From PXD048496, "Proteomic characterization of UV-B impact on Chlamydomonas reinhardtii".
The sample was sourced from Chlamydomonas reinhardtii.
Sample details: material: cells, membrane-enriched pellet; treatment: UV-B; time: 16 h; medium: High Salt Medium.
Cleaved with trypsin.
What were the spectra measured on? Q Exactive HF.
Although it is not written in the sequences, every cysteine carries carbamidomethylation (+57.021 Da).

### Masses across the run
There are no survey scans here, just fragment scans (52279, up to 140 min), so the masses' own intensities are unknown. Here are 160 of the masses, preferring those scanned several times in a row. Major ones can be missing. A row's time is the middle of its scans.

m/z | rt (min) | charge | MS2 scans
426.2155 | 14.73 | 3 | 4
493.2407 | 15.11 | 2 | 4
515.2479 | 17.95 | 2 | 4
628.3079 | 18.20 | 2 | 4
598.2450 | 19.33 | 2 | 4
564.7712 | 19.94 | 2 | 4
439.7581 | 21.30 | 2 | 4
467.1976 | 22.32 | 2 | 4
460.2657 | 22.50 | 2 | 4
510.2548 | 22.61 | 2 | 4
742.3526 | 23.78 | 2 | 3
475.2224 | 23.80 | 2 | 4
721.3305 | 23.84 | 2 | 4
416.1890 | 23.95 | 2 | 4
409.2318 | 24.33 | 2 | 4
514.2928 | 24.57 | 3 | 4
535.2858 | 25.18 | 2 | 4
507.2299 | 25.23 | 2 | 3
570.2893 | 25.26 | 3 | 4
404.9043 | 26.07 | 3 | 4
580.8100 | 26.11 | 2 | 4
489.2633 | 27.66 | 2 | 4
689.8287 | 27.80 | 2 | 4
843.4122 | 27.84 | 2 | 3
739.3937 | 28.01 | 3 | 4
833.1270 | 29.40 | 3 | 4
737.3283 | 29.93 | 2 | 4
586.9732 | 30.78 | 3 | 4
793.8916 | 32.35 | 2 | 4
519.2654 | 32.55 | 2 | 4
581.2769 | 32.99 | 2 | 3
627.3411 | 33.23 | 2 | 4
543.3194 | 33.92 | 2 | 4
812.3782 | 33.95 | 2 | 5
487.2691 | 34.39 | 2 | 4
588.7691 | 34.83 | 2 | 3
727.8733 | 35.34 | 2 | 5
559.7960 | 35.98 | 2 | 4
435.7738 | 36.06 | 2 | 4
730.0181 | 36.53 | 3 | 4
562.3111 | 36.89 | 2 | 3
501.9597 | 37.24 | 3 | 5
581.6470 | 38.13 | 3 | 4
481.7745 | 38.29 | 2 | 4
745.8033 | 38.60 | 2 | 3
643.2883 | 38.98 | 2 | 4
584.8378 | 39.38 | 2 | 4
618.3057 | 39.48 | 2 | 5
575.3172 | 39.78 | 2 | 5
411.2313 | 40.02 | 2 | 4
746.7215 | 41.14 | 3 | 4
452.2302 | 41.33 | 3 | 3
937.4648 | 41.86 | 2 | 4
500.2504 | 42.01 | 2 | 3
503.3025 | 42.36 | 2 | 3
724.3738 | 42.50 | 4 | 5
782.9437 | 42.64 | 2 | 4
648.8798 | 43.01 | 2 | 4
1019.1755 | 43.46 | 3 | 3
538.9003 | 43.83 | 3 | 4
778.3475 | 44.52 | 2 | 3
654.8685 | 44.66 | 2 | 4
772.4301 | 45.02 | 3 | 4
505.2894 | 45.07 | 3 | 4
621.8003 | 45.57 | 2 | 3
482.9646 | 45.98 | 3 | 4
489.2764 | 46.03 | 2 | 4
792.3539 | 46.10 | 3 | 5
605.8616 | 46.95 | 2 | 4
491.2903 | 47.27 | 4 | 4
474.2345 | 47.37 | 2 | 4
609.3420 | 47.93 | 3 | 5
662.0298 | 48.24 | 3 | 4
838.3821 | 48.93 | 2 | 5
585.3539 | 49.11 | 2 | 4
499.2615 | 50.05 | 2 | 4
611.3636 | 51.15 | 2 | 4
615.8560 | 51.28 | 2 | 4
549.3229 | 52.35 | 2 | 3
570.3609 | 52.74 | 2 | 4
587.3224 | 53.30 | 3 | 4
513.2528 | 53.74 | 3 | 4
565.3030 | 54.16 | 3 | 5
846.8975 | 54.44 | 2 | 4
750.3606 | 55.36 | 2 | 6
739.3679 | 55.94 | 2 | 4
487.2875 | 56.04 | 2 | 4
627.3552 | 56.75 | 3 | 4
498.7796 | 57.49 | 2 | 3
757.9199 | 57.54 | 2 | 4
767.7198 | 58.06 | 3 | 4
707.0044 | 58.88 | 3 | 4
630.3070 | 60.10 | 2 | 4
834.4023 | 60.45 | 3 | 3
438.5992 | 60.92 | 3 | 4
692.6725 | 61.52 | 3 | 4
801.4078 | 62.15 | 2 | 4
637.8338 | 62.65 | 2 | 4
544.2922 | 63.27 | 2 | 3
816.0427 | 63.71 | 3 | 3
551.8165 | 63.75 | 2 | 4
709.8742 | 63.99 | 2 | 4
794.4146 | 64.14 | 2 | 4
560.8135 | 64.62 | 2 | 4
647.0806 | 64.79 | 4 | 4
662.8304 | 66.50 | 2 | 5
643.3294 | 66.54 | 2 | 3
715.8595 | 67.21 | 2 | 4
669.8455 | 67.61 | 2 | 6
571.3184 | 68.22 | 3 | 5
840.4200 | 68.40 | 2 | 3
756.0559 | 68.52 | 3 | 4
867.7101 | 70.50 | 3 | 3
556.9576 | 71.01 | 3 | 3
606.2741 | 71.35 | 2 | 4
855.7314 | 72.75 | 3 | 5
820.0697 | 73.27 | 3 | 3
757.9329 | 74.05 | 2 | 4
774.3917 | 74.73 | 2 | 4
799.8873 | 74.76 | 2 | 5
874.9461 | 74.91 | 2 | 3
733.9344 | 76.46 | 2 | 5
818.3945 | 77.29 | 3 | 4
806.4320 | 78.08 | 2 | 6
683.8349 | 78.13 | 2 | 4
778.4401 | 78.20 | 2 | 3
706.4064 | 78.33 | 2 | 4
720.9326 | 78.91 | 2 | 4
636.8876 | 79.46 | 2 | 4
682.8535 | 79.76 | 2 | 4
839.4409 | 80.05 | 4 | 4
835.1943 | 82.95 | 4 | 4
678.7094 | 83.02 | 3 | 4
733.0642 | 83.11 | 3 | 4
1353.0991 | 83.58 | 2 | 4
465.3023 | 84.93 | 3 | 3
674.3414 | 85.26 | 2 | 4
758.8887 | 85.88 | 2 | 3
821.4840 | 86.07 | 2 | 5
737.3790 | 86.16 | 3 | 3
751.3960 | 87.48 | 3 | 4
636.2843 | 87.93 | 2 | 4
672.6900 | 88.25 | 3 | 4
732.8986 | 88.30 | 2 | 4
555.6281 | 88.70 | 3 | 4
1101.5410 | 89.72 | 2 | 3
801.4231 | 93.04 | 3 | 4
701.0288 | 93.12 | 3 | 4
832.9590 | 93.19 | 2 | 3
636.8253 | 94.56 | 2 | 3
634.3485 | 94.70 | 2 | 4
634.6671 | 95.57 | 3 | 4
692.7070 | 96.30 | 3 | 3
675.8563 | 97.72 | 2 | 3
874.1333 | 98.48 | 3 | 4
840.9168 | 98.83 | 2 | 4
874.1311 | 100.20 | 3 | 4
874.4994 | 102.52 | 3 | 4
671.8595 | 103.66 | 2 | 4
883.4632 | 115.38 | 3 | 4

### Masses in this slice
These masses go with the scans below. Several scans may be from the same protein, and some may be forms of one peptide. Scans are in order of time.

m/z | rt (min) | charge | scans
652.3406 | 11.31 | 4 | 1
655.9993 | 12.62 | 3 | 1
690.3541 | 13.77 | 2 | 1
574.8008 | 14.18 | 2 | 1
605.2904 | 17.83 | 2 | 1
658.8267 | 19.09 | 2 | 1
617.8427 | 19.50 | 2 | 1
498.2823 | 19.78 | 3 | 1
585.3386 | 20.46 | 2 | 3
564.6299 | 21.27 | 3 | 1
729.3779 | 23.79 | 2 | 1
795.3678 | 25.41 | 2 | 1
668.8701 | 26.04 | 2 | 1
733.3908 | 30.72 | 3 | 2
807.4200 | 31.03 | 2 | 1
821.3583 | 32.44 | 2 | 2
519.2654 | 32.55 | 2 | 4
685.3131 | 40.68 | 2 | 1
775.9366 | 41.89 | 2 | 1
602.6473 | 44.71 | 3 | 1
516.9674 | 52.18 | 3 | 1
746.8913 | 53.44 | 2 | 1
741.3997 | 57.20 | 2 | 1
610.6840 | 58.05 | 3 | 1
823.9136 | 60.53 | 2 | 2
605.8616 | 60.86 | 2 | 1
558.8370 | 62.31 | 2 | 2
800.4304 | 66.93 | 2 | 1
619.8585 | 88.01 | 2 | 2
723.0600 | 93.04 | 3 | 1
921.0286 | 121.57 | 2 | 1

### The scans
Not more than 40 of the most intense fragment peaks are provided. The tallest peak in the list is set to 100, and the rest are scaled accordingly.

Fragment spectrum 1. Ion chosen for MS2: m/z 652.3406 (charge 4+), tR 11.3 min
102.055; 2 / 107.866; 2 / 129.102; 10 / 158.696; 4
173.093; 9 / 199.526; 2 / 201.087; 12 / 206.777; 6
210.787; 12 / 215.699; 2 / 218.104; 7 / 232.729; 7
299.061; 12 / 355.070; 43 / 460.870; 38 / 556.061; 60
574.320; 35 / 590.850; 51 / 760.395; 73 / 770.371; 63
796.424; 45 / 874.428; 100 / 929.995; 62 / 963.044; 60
Putative peptide: AEATPAKAEAKPSVPAAAAGGADSDKPK [low]
Peaks accounted for: y5 = 574.32; y7 = 760.40; y9 = 874.43; b2 = 201.09; y1-H2O = 129.10; a2 = 173.09; imm. E = 102.06

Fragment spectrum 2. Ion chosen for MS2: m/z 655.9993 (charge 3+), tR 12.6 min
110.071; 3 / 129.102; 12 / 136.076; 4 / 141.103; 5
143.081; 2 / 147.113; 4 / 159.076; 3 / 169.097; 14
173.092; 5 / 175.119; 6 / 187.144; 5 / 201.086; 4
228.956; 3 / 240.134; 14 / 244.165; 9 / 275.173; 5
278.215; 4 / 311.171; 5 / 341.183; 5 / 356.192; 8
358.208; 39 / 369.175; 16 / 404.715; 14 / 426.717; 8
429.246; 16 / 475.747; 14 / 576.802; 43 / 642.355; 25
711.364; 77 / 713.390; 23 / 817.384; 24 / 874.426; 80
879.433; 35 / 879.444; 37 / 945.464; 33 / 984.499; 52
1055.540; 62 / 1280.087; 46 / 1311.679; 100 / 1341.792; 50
Putative peptide: [Formyl]-AEAKPSVPAAAAGGADSDKPK [very low]; alternatively AEAKPS[Formyl]VPAAAAGGADSDKPK [very low]
Positional isomers that this scan does not fully resolve.
Fragments explained for the first candidate: y1 = 147.11; y2 = 244.17; y9 = 874.43; y10 = 945.46; b7 = 711.36; b7 2+ = 356.19; b8 2+ = 404.72; b9 = 879.44; b10 2+ = 475.75; y1-H2O = 129.10; a2 = 201.09; int(PAA) = 240.13; int(PAAA) = 311.17; int(DKP) = 341.18

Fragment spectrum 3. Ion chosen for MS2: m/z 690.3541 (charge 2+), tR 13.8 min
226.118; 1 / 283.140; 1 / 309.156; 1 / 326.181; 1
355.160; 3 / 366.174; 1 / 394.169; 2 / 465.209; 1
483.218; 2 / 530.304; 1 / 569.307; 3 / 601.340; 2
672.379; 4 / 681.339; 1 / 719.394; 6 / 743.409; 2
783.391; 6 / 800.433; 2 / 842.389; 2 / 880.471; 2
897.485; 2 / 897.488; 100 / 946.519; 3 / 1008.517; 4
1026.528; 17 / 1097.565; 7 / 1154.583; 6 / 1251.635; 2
Putative peptide: AGPGAEPGAAAAAAAAR [very high]
Peaks accounted for: y6 = 530.30; y7 = 601.34; y8 = 672.38; y9 = 743.41; y10 = 800.43; y11 = 897.49; y12 = 1026.53; y13 = 1097.57; y14 = 1154.58; y15 = 1251.64; b3 = 226.12; b4 = 283.14; b6 = 483.22; y11-NH3 = 880.47; y12-H2O = 1008.52; b6-H2O = 465.21; precursor-H2O 2+ = 681.34; int(PGAE) = 355.16

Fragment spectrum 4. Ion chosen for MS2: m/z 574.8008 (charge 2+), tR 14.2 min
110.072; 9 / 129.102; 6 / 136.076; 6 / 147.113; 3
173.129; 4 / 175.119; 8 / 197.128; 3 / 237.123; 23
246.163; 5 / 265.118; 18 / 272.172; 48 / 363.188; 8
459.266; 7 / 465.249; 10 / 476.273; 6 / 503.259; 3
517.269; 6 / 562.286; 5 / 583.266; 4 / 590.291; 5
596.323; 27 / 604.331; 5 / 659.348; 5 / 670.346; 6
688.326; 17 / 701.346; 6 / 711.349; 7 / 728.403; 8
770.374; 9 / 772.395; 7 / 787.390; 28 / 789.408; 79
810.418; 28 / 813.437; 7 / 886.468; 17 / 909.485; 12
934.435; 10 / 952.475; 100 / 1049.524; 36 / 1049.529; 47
Putative peptide: VPYGQQLTDK [very high]
Peaks accounted for: y1 = 147.11; y3 = 363.19; y4 = 476.27; y5 = 604.33; y7 = 789.41; y8 = 952.48; y9 = 1049.52; b2 = 197.13; y1-H2O = 129.10; imm. Y = 136.08

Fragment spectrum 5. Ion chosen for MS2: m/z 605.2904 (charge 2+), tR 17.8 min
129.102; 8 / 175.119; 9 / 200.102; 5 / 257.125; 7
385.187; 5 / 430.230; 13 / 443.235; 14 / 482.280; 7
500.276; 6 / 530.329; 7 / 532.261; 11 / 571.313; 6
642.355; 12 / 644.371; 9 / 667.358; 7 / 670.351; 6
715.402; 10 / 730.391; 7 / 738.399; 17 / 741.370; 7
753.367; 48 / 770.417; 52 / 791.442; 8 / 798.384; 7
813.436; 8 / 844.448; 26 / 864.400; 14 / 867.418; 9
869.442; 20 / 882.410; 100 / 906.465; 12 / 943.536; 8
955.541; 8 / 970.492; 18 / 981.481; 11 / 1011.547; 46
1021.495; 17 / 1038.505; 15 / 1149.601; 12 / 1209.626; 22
Putative peptide: STDDFNAAQLK [high]
Peaks accounted for: y5 = 530.33; y6 = 644.37; y7 = 791.44; y8 = 906.47; y9 = 1021.50; y1-H2O = 129.10

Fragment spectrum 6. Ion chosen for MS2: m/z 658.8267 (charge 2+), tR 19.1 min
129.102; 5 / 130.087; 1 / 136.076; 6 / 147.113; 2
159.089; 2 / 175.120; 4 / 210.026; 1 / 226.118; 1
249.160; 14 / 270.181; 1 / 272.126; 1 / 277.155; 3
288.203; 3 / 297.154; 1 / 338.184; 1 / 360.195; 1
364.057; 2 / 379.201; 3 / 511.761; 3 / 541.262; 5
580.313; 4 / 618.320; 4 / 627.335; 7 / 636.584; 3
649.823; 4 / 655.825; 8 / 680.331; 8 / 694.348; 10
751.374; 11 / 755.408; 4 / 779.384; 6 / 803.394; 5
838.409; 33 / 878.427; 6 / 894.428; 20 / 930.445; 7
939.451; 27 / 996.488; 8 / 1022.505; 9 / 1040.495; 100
Putative peptide: YITTSGNYEIR [very high]
Peaks accounted for: y1 = 175.12; y2 = 288.20; y4 = 580.31; y5 = 694.35; y6 = 751.37; y7 = 838.41; y8 = 939.45; y9 = 1040.50; b2 = 277.16; y9-H2O = 1022.51; b3-H2O = 360.20; a2 = 249.16; precursor-H2O 2+ = 649.82; imm. Y = 136.08

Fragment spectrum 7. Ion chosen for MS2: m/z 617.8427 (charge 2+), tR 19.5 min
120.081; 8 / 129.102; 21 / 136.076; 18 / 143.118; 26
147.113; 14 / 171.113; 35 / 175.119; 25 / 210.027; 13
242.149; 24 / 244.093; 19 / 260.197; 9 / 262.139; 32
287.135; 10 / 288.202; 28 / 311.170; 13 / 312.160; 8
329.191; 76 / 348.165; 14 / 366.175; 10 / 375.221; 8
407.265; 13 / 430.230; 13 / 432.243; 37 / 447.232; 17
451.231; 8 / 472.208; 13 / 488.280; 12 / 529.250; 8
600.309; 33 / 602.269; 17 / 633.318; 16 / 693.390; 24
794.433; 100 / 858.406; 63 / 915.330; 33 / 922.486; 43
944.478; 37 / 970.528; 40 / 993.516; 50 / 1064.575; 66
Putative peptide: AVAAQTNATFLK [very high]
Peaks accounted for: y1 = 147.11; y2 = 260.20; y3 = 407.27; y6 = 693.39; y7 = 794.43; y10 = 1064.58; b2 = 171.11; b3 = 242.15; y1-H2O = 129.10; a2 = 143.12; int(TNA) = 287.14; imm. F = 120.08

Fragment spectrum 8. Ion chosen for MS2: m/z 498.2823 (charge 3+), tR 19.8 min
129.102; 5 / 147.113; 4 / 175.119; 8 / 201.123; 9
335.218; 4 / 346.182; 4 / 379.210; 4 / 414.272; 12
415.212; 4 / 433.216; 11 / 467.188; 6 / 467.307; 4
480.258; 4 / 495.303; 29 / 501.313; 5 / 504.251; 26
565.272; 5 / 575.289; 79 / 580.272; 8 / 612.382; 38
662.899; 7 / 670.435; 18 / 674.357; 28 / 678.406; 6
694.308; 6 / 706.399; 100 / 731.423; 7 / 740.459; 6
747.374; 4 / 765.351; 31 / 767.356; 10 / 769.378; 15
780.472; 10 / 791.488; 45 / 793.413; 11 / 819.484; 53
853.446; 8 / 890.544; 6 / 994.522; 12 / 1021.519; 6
Putative peptide: RIPGAPNLVAASGGGR [very high]
Peaks accounted for: y1 = 175.12; y4 = 346.18; y5 = 433.22; y6 = 504.25; y7 = 575.29; y8 = 674.36; b5 = 495.30; b7 = 706.40; b8 = 819.48; a5 = 467.31; a7 = 678.41; a8 = 791.49

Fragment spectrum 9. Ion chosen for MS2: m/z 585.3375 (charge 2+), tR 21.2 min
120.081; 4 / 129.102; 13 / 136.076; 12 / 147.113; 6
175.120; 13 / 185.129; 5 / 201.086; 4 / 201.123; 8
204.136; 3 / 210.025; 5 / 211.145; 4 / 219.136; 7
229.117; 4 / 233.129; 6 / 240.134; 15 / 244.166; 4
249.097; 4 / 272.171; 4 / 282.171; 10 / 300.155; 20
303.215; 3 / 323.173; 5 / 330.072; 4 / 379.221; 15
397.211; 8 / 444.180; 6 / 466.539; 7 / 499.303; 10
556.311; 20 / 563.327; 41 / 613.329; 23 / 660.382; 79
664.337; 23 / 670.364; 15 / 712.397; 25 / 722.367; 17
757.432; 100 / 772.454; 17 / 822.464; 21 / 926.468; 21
Putative peptide: IADLPPPPPPR [very high]
Peaks accounted for: y1 = 175.12; y2 = 272.17; y5 = 563.33; y5 2+ = 282.17; y6 = 660.38; y7 = 757.43; y7 2+ = 379.22; b2 = 185.13; b3 = 300.16; int(DL-CO) = 201.12; int(LP) = 211.15; int(DL) = 229.12; int(ADLP) = 397.21

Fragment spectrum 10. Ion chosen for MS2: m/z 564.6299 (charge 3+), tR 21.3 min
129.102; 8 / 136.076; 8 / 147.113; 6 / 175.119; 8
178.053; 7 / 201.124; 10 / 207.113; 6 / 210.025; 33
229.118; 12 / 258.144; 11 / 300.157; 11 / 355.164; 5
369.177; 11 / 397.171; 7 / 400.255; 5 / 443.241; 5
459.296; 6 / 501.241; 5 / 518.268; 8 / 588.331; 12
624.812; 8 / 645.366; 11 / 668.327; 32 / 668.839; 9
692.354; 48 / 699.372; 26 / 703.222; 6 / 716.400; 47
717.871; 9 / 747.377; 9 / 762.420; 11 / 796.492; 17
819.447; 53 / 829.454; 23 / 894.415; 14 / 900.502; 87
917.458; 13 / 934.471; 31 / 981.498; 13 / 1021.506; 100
Putative peptide: SGLVSGGLSDGSQRPFK [very high]
Peaks accounted for: y1 = 147.11; y6 = 762.42; y7 = 819.45; y8 = 934.47; y9 = 1021.51; y12 2+ = 624.81; y13 2+ = 668.33; y14 2+ = 717.87; b3 = 258.14; y1-H2O = 129.10; y8-NH3 = 917.46

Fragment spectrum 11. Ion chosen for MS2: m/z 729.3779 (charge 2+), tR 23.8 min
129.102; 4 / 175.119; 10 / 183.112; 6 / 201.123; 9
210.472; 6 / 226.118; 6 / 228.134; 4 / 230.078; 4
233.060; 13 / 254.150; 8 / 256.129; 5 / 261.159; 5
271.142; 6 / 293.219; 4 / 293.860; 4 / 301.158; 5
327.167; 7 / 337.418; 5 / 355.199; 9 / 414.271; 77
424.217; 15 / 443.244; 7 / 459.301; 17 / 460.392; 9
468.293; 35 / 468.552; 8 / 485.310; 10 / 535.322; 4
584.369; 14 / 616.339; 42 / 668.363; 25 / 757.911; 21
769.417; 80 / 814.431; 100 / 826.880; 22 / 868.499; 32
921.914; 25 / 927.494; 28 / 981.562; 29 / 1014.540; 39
Putative peptide: AAADM[Oxidation]LVTAEPPVR isolated at M+1 [high]
Peaks accounted for: y1 = 175.12; y4 = 468.29; y6 = 668.36; y7 = 769.42; y8 = 868.50; y9 = 981.56

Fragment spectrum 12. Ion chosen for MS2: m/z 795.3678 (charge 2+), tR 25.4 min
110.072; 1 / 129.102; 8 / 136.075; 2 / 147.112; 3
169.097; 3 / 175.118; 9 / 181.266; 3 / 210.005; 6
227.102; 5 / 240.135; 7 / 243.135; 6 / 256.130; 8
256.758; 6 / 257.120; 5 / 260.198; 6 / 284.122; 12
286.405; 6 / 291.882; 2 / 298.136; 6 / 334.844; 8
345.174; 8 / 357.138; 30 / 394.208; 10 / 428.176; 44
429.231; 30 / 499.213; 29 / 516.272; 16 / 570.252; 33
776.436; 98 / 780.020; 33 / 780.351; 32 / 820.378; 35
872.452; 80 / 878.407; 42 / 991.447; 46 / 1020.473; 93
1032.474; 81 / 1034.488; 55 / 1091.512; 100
Putative peptide: [Formyl]-EAAGAAAAAASCGVEAGK [low]
Peaks accounted for: y1 = 147.11; y9 = 878.41; y11 = 1020.47; y12 = 1091.51; b4 = 357.14; b5 = 428.18; b6 = 499.21; b7 = 570.25; y1-H2O = 129.10

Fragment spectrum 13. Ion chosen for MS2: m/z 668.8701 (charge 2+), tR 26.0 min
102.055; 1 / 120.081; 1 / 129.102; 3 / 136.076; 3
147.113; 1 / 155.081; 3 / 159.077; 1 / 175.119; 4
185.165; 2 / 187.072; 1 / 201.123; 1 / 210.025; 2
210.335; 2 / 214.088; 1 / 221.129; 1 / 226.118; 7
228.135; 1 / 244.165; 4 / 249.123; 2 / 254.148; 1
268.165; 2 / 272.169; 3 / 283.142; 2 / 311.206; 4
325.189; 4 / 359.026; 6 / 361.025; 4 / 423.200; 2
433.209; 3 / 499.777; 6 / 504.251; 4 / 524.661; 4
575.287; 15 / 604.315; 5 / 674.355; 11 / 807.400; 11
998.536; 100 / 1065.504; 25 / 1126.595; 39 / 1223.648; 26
Compared with scan 8, the neutral mass is about 156.10 Da lighter. Recurring here: that scan's y1, y6, y7 and y8.
Putative peptide: IPGAPNLVAASGGGR [very high]
Peaks accounted for: y1 = 175.12; y6 = 504.25; y7 = 575.29; y8 = 674.36; y11 = 998.54; y11 2+ = 499.78; y13 = 1126.60; y14 = 1223.65; b3 = 268.17; int(PG) = 155.08; int(AS) = 159.08; int(PGA) = 226.12; int(NL) = 228.14; int(APN) = 283.14; int(PNL) = 325.19

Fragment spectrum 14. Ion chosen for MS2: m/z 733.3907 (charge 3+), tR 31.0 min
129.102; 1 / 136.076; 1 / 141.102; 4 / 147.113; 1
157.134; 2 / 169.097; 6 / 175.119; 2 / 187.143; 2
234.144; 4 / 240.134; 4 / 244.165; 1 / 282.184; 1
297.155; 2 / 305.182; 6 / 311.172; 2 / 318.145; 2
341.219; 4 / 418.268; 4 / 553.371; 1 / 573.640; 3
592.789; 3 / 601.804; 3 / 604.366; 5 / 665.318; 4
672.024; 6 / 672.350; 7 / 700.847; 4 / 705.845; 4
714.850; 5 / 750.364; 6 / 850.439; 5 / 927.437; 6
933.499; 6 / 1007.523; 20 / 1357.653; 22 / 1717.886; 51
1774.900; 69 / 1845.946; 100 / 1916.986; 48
Putative peptide: ALPAAGPD[Dehydrated]GVRPPSPNDSVIASK [low]; alternatively ALPAAGPDGVRPPSPND[Dehydrated]SVIASK [very low]; alternatively ALPAAGPDGVRPPS[Dehydrated]PNDSVIASK [very low]
Positional isomers that this scan does not fully resolve.
Fragments explained for the first candidate: y1 = 147.11; y2 = 234.14; y3 = 305.18; y4 = 418.27; y6 = 604.37; y17 = 1717.89; y18 = 1774.90; y19 = 1845.95; y20 = 1916.99; y21 2+ = 1007.52; b3 = 282.18; y1-H2O = 129.10; y17-H2O 2+ = 850.44; a2 = 157.13; int(PA-CO) = 141.10; int(PA) = 169.10; int(PAA) = 240.13; int(PAAG) = 297.16

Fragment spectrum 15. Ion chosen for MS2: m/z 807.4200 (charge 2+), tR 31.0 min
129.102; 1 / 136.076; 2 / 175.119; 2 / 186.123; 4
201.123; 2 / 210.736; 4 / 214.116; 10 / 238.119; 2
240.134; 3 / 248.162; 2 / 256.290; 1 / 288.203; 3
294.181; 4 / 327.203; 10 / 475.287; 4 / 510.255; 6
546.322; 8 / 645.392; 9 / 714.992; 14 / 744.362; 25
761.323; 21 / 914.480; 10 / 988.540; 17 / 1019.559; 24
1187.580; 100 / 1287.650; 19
Putative peptide: NVLVGCGPGDVAGAVTK [high]
Peaks accounted for: y2 = 248.16; y5 = 475.29; y6 = 546.32; y7 = 645.39; y10 = 914.48; y14 = 1287.65; b2 = 214.12; b3 = 327.20; y1-H2O = 129.10; a2 = 186.12

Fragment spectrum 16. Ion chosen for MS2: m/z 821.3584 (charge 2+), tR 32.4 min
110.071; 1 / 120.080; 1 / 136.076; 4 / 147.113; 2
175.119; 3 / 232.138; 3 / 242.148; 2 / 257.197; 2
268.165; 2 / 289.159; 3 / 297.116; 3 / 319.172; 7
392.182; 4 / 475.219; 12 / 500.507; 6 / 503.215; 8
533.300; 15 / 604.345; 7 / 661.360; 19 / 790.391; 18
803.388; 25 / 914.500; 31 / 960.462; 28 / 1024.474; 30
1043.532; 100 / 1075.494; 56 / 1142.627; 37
Putative peptide: [Gln->pyro-Glu]-QDYIDSM[Oxidation]EGATLSGR [very high]
Peaks accounted for: y1 = 175.12; y2 = 232.14; y3 = 319.17; y5 = 533.30; y6 = 604.35; y7 = 661.36; y8 = 790.39; y10 = 1024.47; b4 = 503.22; y11-CH4SO = 1075.49; a4 = 475.22; int(DYI) = 392.18; imm. Y = 136.08

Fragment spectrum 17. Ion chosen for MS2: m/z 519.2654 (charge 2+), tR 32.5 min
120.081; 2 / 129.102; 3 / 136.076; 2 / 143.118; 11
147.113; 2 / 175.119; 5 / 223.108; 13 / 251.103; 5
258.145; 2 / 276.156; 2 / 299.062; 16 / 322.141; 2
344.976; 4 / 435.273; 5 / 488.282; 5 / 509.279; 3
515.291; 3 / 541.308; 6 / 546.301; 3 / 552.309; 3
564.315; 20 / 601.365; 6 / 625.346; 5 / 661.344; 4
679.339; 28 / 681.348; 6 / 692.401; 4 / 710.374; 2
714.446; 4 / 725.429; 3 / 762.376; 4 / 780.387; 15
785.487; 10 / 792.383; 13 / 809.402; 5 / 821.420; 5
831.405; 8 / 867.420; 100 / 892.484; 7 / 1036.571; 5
Putative peptide: GISTDEFLR [very high]
Peaks accounted for: y1 = 175.12; y3 = 435.27; y4 = 564.32; y5 = 679.34; y6 = 780.39; y7 = 867.42; b3 = 258.15; y4-H2O = 546.30; y6-H2O = 762.38; a2 = 143.12; imm. F = 120.08
Probable second peptide in the scan: SYALINNLK, charge 2, m/z 518.29; its peaks: y1 = 147.11; b2 = 251.10; b3 = 322.14; y4 = 488.28; y5 = 601.37; y7 = 785.49

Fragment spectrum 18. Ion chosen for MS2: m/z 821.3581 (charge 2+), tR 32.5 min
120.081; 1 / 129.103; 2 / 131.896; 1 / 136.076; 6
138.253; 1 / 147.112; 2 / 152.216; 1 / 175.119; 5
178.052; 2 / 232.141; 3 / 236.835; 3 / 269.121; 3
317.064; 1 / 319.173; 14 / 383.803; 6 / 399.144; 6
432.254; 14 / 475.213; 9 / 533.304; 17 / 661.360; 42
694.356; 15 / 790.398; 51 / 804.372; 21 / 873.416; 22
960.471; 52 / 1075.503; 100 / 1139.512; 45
The same precursor as scan 16 and at about the same time. Recurring here: that scan's y1, y2, y3, y5, y7 and y8.
Putative peptide: [Gln->pyro-Glu]-QDYIDSM[Oxidation]EGATLSGR [very high]
Peaks accounted for: y1 = 175.12; y2 = 232.14; y3 = 319.17; y4 = 432.25; y5 = 533.30; y7 = 661.36; y8 = 790.40; y11 = 1139.51; y10-CH4SO = 960.47; y11-CH4SO = 1075.50; imm. Y = 136.08

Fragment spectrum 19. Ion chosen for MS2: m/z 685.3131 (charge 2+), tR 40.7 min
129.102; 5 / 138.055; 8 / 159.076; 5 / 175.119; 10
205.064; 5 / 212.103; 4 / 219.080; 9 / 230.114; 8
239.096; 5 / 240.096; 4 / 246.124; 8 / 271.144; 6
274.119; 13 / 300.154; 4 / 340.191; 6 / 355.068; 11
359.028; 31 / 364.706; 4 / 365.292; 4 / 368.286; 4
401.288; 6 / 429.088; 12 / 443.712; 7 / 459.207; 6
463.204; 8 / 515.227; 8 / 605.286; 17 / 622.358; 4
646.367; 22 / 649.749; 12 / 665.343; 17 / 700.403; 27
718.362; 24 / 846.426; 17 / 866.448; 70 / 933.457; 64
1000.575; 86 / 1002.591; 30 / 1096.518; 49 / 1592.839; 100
Putative peptide: SWYSQLAAQCR [high]
Peaks accounted for: y1 = 175.12; y3 = 463.20; y5 = 605.29; y6 = 718.36; y7 = 846.43; y8 = 933.46; y9 = 1096.52; b2 = 274.12; a2 = 246.12

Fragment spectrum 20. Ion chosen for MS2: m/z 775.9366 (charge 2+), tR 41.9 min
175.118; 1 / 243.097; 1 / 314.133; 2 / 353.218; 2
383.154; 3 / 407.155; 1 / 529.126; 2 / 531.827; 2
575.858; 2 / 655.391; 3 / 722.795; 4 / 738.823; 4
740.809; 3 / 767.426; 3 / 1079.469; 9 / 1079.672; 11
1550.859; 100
Putative peptide: [Acetyl]-AEASAPPIAVSALRR [high]
Peaks accounted for: y1 = 175.12; y10 = 1079.67; y11 2+ = 575.86; b2 = 243.10; b3 = 314.13; y10-NH3 2+ = 531.83; b4-H2O = 383.15; precursor-NH3 2+ = 767.43; precursor = 1550.86

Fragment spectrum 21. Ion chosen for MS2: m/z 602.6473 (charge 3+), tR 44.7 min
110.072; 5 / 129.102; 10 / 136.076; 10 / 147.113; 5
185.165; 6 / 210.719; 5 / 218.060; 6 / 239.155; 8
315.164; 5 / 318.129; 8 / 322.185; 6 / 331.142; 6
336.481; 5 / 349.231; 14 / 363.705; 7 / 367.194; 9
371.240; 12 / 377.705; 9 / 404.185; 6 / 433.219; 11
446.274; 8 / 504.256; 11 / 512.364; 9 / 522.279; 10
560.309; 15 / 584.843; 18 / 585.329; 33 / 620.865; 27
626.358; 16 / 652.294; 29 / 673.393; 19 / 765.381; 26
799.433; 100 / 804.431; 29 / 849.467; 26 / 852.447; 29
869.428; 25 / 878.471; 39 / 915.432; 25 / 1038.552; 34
Putative peptide: [Gln->pyro-Glu]-QLHAALHDYTLNSALR [high]
Peaks accounted for: y4 = 446.27; y5 = 560.31; y6 = 673.39; b4 = 433.22; b5 = 504.26; b7 2+ = 377.71; b8 = 869.43; imm. H = 110.07; imm. Y = 136.08

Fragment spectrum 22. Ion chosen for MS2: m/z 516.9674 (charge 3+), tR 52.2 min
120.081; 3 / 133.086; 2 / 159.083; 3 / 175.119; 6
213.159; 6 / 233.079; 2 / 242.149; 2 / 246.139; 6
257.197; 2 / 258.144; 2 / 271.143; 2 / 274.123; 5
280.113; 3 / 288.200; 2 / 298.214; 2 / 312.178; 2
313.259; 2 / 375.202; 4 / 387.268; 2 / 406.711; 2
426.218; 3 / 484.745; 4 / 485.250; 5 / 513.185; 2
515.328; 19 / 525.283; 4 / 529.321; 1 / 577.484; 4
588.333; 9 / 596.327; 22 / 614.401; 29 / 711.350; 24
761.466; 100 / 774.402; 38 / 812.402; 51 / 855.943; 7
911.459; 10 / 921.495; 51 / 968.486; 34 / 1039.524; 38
Putative peptide: IVLALAGVTDAVNHR [very high]
Peaks accounted for: y1 = 175.12; y2 = 312.18; y3 = 426.22; y4 = 525.28; y5 = 596.33; y6 = 711.35; y7 = 812.40; y7 2+ = 406.71; y8 = 911.46; y9 = 968.49; y9 2+ = 484.75; y10 = 1039.52; b2 = 213.16; int(LAG) = 242.15; int(GVT) = 258.14; int(LAL) = 298.21
Probable second peptide in the scan: LCFVQVLR, charge 2, m/z 517.79; its peaks: b2 = 274.12; y2 = 288.20; y3 = 387.27; y4 = 515.33; y6 = 761.47; y7 = 921.50

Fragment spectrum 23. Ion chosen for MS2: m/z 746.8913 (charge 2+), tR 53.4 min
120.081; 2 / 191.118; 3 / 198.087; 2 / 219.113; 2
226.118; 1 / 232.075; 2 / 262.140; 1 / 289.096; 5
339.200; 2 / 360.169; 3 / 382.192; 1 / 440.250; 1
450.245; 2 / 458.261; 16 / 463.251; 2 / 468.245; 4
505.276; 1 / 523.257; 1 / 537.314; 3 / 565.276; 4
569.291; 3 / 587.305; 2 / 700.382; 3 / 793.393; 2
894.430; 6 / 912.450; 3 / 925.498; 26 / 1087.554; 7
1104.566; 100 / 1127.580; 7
Putative peptide: AFFTTPQLEPVDK [very high]
Peaks accounted for: y2 = 262.14; y4 = 458.26; y5 = 587.31; y6 = 700.38; y8 = 925.50; y8 2+ = 463.25; y10 = 1127.58; b2 = 219.11; b7 = 793.39; y4-H2O = 440.25; y5-H2O = 569.29; a2 = 191.12; int(PQL) = 339.20; int(PQLE) = 468.25; imm. F = 120.08

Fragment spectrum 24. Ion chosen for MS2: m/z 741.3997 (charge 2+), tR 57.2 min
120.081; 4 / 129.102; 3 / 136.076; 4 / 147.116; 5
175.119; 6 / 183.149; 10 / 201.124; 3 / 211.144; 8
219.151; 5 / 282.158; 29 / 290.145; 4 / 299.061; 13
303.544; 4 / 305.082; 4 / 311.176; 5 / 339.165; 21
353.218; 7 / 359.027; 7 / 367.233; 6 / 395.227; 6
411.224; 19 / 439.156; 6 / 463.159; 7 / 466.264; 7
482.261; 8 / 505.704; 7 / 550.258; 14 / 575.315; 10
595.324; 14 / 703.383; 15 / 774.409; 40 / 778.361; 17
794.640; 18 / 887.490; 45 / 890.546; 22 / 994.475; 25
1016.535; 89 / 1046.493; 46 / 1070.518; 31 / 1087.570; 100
Putative peptide: [Acetyl]-AAPLAELAQQQTAK [high]
Peaks accounted for: y5 = 575.32; y7 = 774.41; y8 = 887.49; y9 = 1016.54; y10 = 1087.57; b4 = 395.23; b5 = 466.26; y1-H2O = 129.10; y2-NH3 = 201.12; a4 = 367.23; int(PL-CO) = 183.15; int(PL) = 211.14; int(APLA) = 353.22; int(PLAE) = 411.22

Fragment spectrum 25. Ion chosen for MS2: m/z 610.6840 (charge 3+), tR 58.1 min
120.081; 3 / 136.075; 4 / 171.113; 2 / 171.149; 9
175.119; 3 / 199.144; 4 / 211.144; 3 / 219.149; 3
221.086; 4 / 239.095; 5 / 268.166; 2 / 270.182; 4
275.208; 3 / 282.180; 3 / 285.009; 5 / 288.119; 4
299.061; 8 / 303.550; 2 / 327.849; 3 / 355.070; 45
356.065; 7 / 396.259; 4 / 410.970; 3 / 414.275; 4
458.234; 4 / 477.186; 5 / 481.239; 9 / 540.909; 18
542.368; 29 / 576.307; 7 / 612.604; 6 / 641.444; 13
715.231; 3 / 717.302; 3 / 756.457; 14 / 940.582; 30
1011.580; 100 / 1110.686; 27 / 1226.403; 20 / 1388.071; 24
Putative peptide: VVTADAYVAALDVPGIKK [high]
Peaks accounted for: y2 = 275.21; y5 = 542.37; y7 = 756.46; y9 = 940.58; y11 = 1110.69; b2 = 199.14; b3-H2O = 282.18; a2 = 171.15; int(PGI) = 268.17; int(TAD) = 288.12; int(PGIK) = 396.26; imm. Y = 136.08

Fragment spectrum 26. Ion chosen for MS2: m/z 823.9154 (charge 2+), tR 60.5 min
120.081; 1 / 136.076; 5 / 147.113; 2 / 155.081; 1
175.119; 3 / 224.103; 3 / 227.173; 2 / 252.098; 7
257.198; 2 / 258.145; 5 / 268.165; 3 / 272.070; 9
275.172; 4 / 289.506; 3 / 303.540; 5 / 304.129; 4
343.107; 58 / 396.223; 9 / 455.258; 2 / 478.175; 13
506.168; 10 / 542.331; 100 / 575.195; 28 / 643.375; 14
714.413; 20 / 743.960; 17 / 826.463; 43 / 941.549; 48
Putative peptide: [Gln->pyro-Glu]-QCAYSILNATPGIQK [very high]
Peaks accounted for: y1 = 147.11; y2 = 275.17; y5 = 542.33; y6 = 643.38; y7 = 714.41; y9 = 941.55; b2 = 272.07; b3 = 343.11; b4 = 506.17; y2-NH3 = 258.15; b5-H2O = 575.20; a4 = 478.18; int(PG) = 155.08; int(IL) = 227.17; int(PGI) = 268.17; int(PGIQ) = 396.22; imm. Y = 136.08

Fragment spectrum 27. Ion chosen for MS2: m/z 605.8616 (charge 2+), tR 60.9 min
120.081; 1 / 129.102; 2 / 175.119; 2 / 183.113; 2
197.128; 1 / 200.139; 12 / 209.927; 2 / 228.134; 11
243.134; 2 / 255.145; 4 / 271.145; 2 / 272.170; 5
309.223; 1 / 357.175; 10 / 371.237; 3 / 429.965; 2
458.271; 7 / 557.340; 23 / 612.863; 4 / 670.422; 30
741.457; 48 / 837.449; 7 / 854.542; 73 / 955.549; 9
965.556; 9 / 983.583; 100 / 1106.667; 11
Putative peptide: NLELALVSVPR [very high]
Peaks accounted for: y1 = 175.12; y2 = 272.17; y3 = 371.24; y4 = 458.27; y5 = 557.34; y6 = 670.42; y7 = 741.46; y8 = 854.54; y9 = 983.58; b2 = 228.13; b3 = 357.18; y2-NH3 = 255.15; a2 = 200.14; int(VP) = 197.13; int(LE) = 243.13

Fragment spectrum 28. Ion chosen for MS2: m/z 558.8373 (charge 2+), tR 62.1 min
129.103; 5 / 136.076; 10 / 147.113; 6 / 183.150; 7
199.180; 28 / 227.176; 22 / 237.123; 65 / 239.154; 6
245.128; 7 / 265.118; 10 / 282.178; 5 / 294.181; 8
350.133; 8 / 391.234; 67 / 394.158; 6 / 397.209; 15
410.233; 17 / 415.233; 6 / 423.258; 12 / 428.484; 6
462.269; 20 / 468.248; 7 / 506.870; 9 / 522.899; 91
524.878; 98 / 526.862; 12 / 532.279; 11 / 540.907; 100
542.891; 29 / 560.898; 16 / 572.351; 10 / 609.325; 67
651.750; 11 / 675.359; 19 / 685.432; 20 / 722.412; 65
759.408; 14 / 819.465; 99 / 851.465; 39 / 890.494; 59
Putative peptide: LLAPIADYIK [very high]
Peaks accounted for: y1 = 147.11; y3 = 423.26; y5 = 609.33; y6 = 722.41; y7 = 819.47; y7 2+ = 410.23; y8 = 890.49; b2 = 227.18; y1-H2O = 129.10; a2 = 199.18; int(ADY) = 350.13; int(PIAD) = 397.21; imm. Y = 136.08
Probable second peptide in the scan: TYEIFAPFK, charge 2, m/z 558.29; its peaks: b2 = 265.12; y2 = 294.18; y3 = 391.23; b3 = 394.16; y4 = 462.27; y7 = 851.47

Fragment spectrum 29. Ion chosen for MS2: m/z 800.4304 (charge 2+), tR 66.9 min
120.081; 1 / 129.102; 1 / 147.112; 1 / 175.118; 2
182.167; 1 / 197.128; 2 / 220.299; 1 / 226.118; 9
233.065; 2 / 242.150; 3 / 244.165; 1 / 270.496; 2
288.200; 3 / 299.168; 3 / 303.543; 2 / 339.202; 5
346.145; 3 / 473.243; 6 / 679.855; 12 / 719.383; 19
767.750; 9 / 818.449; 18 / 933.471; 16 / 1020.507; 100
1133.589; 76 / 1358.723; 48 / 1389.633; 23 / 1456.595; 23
Putative peptide: AGLPQLSDVFVSNPR [very high]
Peaks accounted for: y1 = 175.12; y4 = 473.24; y6 = 719.38; y7 = 818.45; y8 = 933.47; y9 = 1020.51; y10 = 1133.59; y12 2+ = 679.86; b3 = 242.15; b4 = 339.20; int(PQ) = 226.12; imm. F = 120.08

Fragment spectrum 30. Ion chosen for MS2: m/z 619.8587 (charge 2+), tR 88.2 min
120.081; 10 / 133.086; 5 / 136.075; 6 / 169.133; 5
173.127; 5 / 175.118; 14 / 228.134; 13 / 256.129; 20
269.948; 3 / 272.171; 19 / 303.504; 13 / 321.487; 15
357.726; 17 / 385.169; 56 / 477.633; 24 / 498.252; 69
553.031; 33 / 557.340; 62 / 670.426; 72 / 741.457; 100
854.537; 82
Relative to scan 27, this peptide measures about 27.99 Da heavier. Shared peaks include scan 27's y1, y2, y5, y6, y7 and y8. Moved by the same mass: that scan's b2 to 256.13, b3 to 385.17.
Putative peptide: [Formyl]-NLELALVSVPR [high]
Peaks accounted for: y1 = 175.12; y2 = 272.17; y5 = 557.34; y6 = 670.43; y7 = 741.46; y8 = 854.54; b2 = 256.13; b3 = 385.17; b4 = 498.25; a2 = 228.13

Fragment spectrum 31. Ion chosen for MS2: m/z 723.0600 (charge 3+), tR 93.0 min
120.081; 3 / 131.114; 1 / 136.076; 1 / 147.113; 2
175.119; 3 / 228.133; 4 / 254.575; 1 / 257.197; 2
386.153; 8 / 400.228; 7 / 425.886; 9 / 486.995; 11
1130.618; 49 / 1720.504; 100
Putative peptide: LNLYEGLPHAFLNAITPAGR [low]
Peaks accounted for: y1 = 175.12; y4 = 400.23; y11 = 1130.62; b2 = 228.13; imm. F = 120.08; imm. Y = 136.08

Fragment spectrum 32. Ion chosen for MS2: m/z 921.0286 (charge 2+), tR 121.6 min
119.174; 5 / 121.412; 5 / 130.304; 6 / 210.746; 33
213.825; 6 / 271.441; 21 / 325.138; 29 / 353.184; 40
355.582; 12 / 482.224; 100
Putative peptide: [Gln->pyro-Glu]-QIQELVEAIVLPIQHK [low]
Peaks accounted for: b3 = 353.18; b4 = 482.22

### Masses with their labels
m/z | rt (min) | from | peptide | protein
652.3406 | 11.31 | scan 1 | AEATPAKAEAKPSVPAAAAGGADSDKPK (uncertain) | Uncharacterized protein (A0A2K3CPR2), if the peptide is right
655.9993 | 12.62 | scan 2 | [Formyl]-AEAKPSVPAAAAGGADSDKPK (only a guess) | Uncharacterized protein (A0A2K3CPR2), if the peptide is right
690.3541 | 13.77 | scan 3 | AGPGAEPGAAAAAAAAR | Uncharacterized protein (A0A2K3CPR2)
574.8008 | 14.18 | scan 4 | VPYGQQLTDK | RRM domain-containing protein (A0A2K3E2C0)
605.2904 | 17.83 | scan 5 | STDDFNAAQLK | AAA+ ATPase domain-containing protein (A8IIP7)
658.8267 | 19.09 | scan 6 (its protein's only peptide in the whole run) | YITTSGNYEIR | Uncharacterized protein (A8HXA2) (rests on one peptide)
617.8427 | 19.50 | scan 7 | AVAAQTNATFLK | AAA+ ATPase domain-containing protein (A8IIP7)
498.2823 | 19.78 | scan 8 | RIPGAPNLVAASGGGR | Uncharacterized protein (A0A2K3CPR2)
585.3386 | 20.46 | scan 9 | IADLPPPPPPR | Uncharacterized protein (A0A2K3CPR2)
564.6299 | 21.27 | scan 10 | SGLVSGGLSDGSQRPFK | Uncharacterized protein (A0A2K3CSK3)
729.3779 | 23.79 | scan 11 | AAADM[Oxidation]LVTAEPPVR isolated at M+1 | RRM domain-containing protein (A0A2K3E2C0)
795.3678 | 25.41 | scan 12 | [Formyl]-EAAGAAAAAASCGVEAGK (only a guess) | RRM domain-containing protein (A0A2K3E2C0), if the peptide is right
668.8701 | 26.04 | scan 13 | IPGAPNLVAASGGGR | Uncharacterized protein (A0A2K3CPR2)
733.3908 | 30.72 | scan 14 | ALPAAGPD[Dehydrated]GVRPPSPNDSVIASK (site uncertain) | Uncharacterized protein (A8J635)
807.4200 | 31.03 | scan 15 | NVLVGCGPGDVAGAVTK | S1 motif domain-containing protein (A0A2K3D9Q2)
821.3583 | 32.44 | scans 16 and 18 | [Gln->pyro-Glu]-QDYIDSM[Oxidation]EGATLSGR | Zeta-carotene desaturase (A8I647)
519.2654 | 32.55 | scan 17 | GISTDEFLR | LysM domain-containing protein (A8J094)
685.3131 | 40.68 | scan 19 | SWYSQLAAQCR | Uncharacterized protein (A0A2K3CSK3)
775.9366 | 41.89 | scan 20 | [Acetyl]-AEASAPPIAVSALRR | RRM domain-containing protein (A0A2K3E2C0)
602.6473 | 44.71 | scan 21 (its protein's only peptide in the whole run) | [Gln->pyro-Glu]-QLHAALHDYTLNSALR | AMMECR1 domain-containing protein (A0A2K3DVJ2) (rests on one peptide)
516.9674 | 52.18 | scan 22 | IVLALAGVTDAVNHR | RRM domain-containing protein (A0A2K3E2C0)
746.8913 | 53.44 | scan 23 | AFFTTPQLEPVDK | Zeta-carotene desaturase (A8I647)
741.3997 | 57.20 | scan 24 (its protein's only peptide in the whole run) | [Acetyl]-AAPLAELAQQQTAK | Uncharacterized protein (A8J6A0) (rests on one peptide)
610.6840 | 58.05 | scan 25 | VVTADAYVAALDVPGIKK | Zeta-carotene desaturase (A8I647)
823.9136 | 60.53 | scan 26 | [Gln->pyro-Glu]-QCAYSILNATPGIQK | Zeta-carotene desaturase (A8I647)
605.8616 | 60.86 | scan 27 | NLELALVSVPR | Uncharacterized protein (A0A2K3CPR2)
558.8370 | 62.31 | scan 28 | LLAPIADYIK | Zeta-carotene desaturase (A8I647)
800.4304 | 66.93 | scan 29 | AGLPQLSDVFVSNPR | S1 motif domain-containing protein (A0A2K3D9Q2)
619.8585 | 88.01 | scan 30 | [Formyl]-NLELALVSVPR | Uncharacterized protein (A0A2K3CPR2)
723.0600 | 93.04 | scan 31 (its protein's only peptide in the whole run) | LNLYEGLPHAFLNAITPAGR (uncertain) | Dienelactone hydrolase domain-containing protein (A0A2K3DMK7), if the peptide is right (rests on one peptide)
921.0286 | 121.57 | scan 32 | [Gln->pyro-Glu]-QIQELVEAIVLPIQHK (uncertain) | AAA+ ATPase domain-containing protein (A8IIP7), if the peptide is right

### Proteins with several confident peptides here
- Scans 3, 8, 9, 13, 27 and 30: 5 peptides of Uncharacterized protein (CHLRE_17g712300v5, A0A2K3CPR2). These scans cover residues 201-211, 447-462, 685-695 and 918-934 of its 995 residues. Scans 1 and 2 may belong here too.
- Scans 4, 11, 20 and 22: 4 peptides of RRM domain-containing protein (CHLRE_02g101950v5, A0A2K3E2C0). These scans cover residues 2-16, 117-130, 182-191 and 195-209 of its 824 residues. Scan 12 may belong here too.
- Scans 5 and 7: 2 peptides of AAA+ ATPase domain-containing protein (CHLRE_10g439150v5, A8IIP7). These scans cover residues 228-239 and 376-386 of its 428 residues. Scan 32 may belong here too.
- Scans 10 and 19: 2 peptides of Uncharacterized protein (CHLRE_16g691450v5, A0A2K3CSK3). These scans cover residues 7-23 and 632-642 of its 680 residues.
- Scans 15 and 29: 2 peptides of S1 motif domain-containing protein (CHLRE_10g428750v5, A0A2K3D9Q2). These scans cover residues 306-322 and 888-902 of its 2183 residues.
- Scans 16, 18, 23, 25, 26 and 28: 5 peptides of Zeta-carotene desaturase (CHLRE_07g314150v5, A8I647). These scans cover residues 194-206, 305-314, 355-372 and 539-568 of its 582 residues.